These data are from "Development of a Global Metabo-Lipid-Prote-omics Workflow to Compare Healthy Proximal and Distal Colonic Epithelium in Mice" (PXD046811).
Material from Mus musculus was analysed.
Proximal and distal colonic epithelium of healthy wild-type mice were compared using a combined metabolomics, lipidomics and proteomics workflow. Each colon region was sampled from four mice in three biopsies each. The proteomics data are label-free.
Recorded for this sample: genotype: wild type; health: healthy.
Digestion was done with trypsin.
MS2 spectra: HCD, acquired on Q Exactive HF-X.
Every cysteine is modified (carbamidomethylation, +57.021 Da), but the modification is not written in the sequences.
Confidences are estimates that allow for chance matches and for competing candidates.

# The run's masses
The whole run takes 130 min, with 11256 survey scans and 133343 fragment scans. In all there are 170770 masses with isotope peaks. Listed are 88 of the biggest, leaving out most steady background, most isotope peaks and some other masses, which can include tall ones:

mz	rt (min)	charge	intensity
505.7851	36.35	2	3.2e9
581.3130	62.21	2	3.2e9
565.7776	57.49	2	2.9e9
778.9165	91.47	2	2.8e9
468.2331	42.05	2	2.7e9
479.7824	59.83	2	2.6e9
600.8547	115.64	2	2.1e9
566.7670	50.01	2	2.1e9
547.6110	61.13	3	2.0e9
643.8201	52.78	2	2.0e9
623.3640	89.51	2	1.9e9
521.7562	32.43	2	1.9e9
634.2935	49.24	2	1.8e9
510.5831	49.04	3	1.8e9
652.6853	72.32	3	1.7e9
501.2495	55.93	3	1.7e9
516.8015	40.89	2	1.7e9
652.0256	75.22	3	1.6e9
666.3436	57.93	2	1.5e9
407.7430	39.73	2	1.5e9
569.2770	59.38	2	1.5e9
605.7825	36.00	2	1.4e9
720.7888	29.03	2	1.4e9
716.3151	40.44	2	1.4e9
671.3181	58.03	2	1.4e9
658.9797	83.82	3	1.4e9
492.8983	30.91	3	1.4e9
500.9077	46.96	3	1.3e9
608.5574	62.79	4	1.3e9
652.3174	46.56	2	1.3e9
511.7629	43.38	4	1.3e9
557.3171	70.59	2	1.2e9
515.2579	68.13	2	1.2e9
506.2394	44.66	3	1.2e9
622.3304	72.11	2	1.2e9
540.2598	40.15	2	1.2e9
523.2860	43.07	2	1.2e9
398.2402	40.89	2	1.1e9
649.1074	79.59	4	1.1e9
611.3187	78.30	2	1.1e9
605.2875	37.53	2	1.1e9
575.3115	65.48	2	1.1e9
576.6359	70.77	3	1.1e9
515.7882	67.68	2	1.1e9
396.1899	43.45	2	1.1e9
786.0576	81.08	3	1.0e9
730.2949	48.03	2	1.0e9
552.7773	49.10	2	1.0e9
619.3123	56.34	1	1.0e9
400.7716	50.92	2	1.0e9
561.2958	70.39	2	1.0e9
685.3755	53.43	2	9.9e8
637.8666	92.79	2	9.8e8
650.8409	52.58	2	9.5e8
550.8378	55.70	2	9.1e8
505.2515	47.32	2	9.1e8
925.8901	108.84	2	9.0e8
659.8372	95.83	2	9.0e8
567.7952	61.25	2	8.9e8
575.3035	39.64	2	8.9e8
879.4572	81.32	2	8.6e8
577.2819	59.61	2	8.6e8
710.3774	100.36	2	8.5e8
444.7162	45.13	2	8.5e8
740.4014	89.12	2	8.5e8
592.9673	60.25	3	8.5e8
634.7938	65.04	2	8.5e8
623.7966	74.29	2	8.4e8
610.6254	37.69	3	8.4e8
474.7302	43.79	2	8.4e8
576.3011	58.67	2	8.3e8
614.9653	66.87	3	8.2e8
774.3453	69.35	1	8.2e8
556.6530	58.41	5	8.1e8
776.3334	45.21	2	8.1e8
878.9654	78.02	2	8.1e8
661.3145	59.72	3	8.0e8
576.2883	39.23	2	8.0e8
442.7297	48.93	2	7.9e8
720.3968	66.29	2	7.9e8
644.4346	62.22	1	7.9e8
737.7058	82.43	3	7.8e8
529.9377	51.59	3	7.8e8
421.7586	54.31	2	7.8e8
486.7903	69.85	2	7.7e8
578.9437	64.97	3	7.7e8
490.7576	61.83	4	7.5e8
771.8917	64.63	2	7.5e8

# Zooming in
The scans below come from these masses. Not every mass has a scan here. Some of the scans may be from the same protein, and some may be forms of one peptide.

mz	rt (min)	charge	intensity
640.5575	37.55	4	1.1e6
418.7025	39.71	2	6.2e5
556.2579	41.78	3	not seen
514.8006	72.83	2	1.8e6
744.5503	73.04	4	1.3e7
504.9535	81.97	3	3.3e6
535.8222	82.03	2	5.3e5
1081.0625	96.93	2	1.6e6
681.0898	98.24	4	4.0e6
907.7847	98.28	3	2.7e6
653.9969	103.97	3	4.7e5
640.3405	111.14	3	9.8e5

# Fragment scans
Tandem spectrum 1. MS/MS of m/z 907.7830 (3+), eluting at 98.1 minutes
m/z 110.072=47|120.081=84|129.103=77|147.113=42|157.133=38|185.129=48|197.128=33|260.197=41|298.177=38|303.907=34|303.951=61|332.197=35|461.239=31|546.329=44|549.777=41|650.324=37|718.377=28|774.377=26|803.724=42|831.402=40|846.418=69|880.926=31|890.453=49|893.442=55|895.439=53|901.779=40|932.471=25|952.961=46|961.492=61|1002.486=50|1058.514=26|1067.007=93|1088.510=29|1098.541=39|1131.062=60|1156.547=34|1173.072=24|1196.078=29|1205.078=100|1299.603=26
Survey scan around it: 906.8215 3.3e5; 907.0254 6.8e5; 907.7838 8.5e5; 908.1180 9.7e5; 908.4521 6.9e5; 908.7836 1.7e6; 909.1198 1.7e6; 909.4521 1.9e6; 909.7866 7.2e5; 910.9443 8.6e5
Hits:
- ALFEKEVDELSQSFHATQDSAQLK, very strong, 99%
Matched peaks: 147.11 -> y1, 260.20 -> y2, 546.33 -> y5, 890.45 -> y8, 961.49 -> y9, 549.78 -> y10++, 774.38 -> y14++, 895.44 -> y16++, 952.96 -> y17++, 1002.49 -> y18++, 1067.01 -> y19++, 1131.06 -> y20++, 185.13 -> b2, 332.20 -> b3, 461.24 -> b4, 718.38 -> b6, 932.47 -> b8, 880.93 -> b15++, 1088.51 -> b19++, 129.10 -> y1-H2O, 157.13 -> a2, 901.78 -> precursor-H2O+++, 110.07 -> imm(H), 120.08 -> imm(F)

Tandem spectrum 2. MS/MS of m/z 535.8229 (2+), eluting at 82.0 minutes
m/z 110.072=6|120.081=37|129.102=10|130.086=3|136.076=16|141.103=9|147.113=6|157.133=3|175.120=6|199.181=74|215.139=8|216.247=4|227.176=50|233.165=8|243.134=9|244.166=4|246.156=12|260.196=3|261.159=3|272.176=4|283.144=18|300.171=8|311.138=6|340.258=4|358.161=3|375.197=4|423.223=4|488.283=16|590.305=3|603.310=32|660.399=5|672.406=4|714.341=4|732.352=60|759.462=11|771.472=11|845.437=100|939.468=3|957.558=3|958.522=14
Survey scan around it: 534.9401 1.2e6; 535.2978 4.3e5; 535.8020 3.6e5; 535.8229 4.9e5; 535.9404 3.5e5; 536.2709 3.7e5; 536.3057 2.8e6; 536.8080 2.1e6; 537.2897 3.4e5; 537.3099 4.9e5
Hits:
- IWVLQNVAK, strong, 90%
Matched peaks: 147.11 -> y1, 672.41 -> y6, 771.47 -> y7, 957.56 -> y8, 300.17 -> b2, 129.10 -> y1-H2O, 130.09 -> y1-NH3, 272.18 -> a2

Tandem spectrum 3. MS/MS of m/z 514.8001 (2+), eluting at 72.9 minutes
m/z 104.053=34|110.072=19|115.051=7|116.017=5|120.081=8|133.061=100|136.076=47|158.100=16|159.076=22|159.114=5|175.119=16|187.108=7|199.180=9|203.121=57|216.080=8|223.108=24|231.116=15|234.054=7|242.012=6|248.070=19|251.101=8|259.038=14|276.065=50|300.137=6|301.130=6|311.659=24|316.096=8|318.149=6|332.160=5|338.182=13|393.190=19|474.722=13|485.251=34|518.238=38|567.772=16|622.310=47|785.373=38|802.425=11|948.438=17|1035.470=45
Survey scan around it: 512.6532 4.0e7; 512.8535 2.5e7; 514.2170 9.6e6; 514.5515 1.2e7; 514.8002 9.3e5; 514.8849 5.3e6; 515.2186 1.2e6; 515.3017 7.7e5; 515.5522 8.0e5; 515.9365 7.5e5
Hits:
- LLGITPVCR, strong, 90%
Matched peaks: 175.12 -> y1, 802.43 -> y7, 199.18 -> a2
Probably co-isolated: DCMVSYYHFYR/3 at m/z 514.22, with 276.07 -> b2, 338.18 -> y2, 485.25 -> y3, 622.31 -> y4, 785.37 -> y5, 948.44 -> y6, 1035.47 -> y7

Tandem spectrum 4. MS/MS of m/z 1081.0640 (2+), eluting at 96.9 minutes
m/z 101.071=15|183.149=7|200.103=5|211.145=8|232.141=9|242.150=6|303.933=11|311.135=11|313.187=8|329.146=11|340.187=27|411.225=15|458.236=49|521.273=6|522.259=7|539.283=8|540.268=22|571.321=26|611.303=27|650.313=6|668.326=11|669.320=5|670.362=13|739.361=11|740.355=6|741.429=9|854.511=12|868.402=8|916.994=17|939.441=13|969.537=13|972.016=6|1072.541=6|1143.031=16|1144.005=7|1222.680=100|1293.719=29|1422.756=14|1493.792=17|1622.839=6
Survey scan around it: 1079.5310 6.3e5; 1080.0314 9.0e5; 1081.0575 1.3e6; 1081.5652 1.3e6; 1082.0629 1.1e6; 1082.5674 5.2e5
Hits:
- EAQPLEAEAPGVDLGILPEGR, very strong, 99%
Matched peaks: 232.14 -> y2, 458.24 -> y4, 571.32 -> y5, 741.43 -> y7, 854.51 -> y8, 969.54 -> y9, 1222.68 -> y12, 1293.72 -> y13, 1422.76 -> y14, 1493.79 -> y15, 1622.84 -> y16, 916.99 -> y18++, 329.15 -> b3, 539.28 -> b5, 668.33 -> b6, 739.36 -> b7, 868.40 -> b8, 939.44 -> b9, 972.02 -> y19-H2O++, 311.14 -> b3-H2O, 521.27 -> b5-H2O, 522.26 -> b5-NH3, 650.31 -> b6-H2O, 1072.54 -> precursor-NH3++, 183.15 -> int. PL-CO, 200.10 -> int. AQ, 211.15 -> int. PL, 340.19 -> int. PLE, 411.23 -> int. PLEA, 540.27 -> int. PLEAE, 611.30 -> int. PLEAEA, 101.07 -> imm(Q)

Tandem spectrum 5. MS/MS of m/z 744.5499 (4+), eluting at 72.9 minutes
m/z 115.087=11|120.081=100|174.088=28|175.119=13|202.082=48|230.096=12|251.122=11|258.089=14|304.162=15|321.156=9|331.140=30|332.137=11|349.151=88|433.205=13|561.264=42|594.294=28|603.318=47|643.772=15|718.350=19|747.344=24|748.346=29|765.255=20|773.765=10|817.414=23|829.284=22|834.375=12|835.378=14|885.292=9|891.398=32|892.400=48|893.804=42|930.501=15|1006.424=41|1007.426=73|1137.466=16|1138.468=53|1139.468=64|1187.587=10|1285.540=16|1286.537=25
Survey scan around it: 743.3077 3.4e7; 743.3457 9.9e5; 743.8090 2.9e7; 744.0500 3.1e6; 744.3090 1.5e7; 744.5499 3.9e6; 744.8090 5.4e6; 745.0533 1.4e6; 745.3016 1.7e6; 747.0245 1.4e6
Hits: no peptide assigned

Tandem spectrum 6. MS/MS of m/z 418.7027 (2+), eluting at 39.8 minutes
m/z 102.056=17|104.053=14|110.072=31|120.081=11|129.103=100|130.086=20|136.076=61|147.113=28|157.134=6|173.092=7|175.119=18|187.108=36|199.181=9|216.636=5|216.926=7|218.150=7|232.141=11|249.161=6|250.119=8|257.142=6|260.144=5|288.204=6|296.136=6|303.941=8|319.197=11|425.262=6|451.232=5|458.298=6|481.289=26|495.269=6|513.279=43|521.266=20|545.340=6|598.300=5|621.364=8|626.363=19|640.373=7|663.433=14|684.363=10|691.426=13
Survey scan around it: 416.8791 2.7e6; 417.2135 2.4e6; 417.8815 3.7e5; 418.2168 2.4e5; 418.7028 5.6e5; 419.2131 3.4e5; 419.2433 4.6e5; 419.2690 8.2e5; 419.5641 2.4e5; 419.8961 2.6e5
Hits: no peptide assigned

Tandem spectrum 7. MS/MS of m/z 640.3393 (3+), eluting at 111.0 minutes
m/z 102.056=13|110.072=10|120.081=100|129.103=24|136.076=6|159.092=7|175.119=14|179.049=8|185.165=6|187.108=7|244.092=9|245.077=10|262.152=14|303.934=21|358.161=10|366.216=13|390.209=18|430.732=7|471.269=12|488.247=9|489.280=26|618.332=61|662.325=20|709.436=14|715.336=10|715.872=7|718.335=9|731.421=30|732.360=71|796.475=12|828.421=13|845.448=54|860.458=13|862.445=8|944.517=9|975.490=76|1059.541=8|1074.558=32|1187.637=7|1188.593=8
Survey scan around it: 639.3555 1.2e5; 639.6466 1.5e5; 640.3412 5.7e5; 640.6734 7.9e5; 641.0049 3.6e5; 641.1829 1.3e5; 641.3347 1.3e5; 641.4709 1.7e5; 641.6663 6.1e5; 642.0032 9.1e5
Hits:
- RGGVTFLEDVLNEVQSR, very strong, 99%
Matched peaks: 175.12 -> y1, 262.15 -> y2, 390.21 -> y3, 489.28 -> y4, 732.36 -> y6, 845.45 -> y7, 944.52 -> y8, 1059.54 -> y9, 1188.59 -> y10, 471.27 -> b5, 618.33 -> b6, 731.42 -> b7, 366.22 -> b7++, 860.46 -> b8, 430.73 -> b8++, 975.49 -> b9, 488.25 -> b9++, 1074.56 -> b10, 1187.64 -> b11, 715.87 -> b13++, 715.34 -> y6-NH3, 828.42 -> y7-NH3, 244.09 -> int. NE, 245.08 -> int. ED, 358.16 -> int. LED, 102.06 -> imm(E), 120.08 -> imm(F)

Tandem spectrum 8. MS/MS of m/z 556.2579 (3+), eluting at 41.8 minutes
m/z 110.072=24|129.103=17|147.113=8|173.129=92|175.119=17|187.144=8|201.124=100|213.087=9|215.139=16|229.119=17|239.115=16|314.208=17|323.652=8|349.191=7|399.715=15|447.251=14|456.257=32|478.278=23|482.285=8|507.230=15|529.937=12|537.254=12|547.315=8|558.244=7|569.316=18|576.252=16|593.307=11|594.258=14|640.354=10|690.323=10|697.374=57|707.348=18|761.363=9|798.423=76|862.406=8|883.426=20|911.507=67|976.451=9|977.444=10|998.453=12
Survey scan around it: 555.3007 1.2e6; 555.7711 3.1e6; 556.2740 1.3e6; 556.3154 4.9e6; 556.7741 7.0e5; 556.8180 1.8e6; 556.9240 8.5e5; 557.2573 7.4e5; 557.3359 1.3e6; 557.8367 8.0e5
Hits:
- HTGPNSPD(-h2o)TANDGFVR, weak, 55%
- HTGPNSPDT(-h2o)ANDGFVR, very weak, 30%
- HTGPNS(-h2o)PDTANDGFVR, very weak, 5%
Matched peaks for the first candidate: 175.12 -> y1, 478.28 -> y4, 593.31 -> y5, 707.35 -> y6, 976.45 -> y9, 537.25 -> y10++, 239.12 -> b2, 507.23 -> b5, 690.32 -> y6-NH3, 761.36 -> y7-NH3, 862.41 -> y8-NH3, 576.25 -> b6-H2O, 110.07 -> imm(H)

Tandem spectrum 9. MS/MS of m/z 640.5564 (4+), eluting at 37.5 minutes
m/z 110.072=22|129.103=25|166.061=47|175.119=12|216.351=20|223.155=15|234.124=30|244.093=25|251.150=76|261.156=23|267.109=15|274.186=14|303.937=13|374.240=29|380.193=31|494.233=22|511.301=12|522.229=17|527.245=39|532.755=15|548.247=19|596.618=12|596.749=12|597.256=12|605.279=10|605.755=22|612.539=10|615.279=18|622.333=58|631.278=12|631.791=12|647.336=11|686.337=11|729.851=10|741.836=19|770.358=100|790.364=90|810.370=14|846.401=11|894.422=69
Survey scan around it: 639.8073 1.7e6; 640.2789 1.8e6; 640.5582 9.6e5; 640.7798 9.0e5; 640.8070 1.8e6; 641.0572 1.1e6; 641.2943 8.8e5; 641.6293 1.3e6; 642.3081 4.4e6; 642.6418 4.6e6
Hits:
- IHPEASHPAAIQQDSCEEREVR, weak, 60%
Matched peaks: 175.12 -> y1, 274.19 -> y2, 810.37 -> y13++, 894.42 -> y15++, 596.62 -> y15+++, 770.36 -> y20+++, 251.15 -> b2, 223.16 -> a2, 522.23 -> int. PEASH, 110.07 -> imm(H)

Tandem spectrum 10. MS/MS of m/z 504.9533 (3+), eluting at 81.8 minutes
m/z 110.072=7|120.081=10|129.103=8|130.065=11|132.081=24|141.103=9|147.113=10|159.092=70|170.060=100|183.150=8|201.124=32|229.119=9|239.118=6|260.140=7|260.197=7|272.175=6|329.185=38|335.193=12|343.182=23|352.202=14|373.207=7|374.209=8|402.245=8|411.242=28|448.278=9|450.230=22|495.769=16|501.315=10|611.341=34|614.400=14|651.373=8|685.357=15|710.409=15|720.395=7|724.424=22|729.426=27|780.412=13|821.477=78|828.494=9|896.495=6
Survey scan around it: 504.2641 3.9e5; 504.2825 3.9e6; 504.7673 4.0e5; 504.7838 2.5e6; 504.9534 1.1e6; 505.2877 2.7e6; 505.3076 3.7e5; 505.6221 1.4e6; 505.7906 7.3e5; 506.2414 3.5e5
Hits:
- FRFPHVDLVVQR, strong, 90%
Matched peaks: 402.25 -> y3, 501.32 -> y4, 614.40 -> y5, 729.43 -> y6, 828.49 -> y7, 685.36 -> b5, 343.18 -> b5++, 450.23 -> b7++, 110.07 -> imm(H), 120.08 -> imm(F)
Probably co-isolated: WPLYLSTK/2 at m/z 504.28, with 147.11 -> y1, 335.19 -> y3, 448.28 -> y4, 611.34 -> y5, 724.42 -> y6, 821.48 -> y7

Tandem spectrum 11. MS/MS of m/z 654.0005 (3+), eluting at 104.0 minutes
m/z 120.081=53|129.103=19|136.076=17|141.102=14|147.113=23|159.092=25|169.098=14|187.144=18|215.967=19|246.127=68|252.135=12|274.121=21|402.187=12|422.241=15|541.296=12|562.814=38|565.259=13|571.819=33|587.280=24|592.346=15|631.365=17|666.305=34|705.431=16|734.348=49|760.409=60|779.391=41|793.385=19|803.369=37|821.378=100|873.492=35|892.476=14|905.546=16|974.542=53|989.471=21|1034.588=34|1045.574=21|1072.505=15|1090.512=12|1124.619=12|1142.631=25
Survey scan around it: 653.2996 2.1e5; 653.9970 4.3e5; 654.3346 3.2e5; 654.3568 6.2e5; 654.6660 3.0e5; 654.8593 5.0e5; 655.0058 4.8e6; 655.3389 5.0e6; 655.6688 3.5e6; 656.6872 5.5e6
Hits:
- VSEHTQLSWILTCMVR, strong, 90%
Matched peaks: 565.26 -> y4, 666.31 -> y5, 779.39 -> y6, 892.48 -> y7, 169.10 -> b2-H2O, 159.09 -> imm(W)
Probably co-isolated: CIESLIAVFQK/2 at m/z 654.36, with 147.11 -> y1, 274.12 -> b2, 422.24 -> y3, 592.35 -> y5, 705.43 -> y6, 905.55 -> y8, 1034.59 -> y9

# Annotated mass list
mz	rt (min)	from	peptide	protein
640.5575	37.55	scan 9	IHPEASHPAAIQQDSCEEREVR (uncertain)	Niban1, if the peptide is right
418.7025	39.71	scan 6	unknown	-
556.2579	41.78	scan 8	HTGPNSPD(-h2o)TANDGFVR (site uncertain)	Hnrnph1 (or a close relative)
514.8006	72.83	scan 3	LLGITPVCR	Rars2
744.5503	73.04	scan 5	unknown	-
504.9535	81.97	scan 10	FRFPHVDLVVQR	Niban1
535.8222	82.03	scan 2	IWVLQNVAK	Ptar1
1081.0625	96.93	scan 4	EAQPLEAEAPGVDLGILPEGR	Niban1
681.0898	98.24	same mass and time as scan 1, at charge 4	ALFEKEVDELSQSFHATQDSAQLK	Niban1
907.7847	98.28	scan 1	ALFEKEVDELSQSFHATQDSAQLK	Niban1
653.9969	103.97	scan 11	VSEHTQLSWILTCMVR	Wars2
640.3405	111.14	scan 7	RGGVTFLEDVLNEVQSR	Rars2

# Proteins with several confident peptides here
- Scans 1, 4 and 10: 3 peptides of Protein Niban 1 (Niban1, Q3UW53). These scans cover residues 366-389, 426-437 and 765-785 of its 926 residues. Scan 9 may belong here too.
- Scans 3 and 7: 2 peptides of Probable arginine--tRNA ligase, mitochondrial (Rars2, Q3U186). These scans cover residues 387-403 and 569-577 of its 578 residues.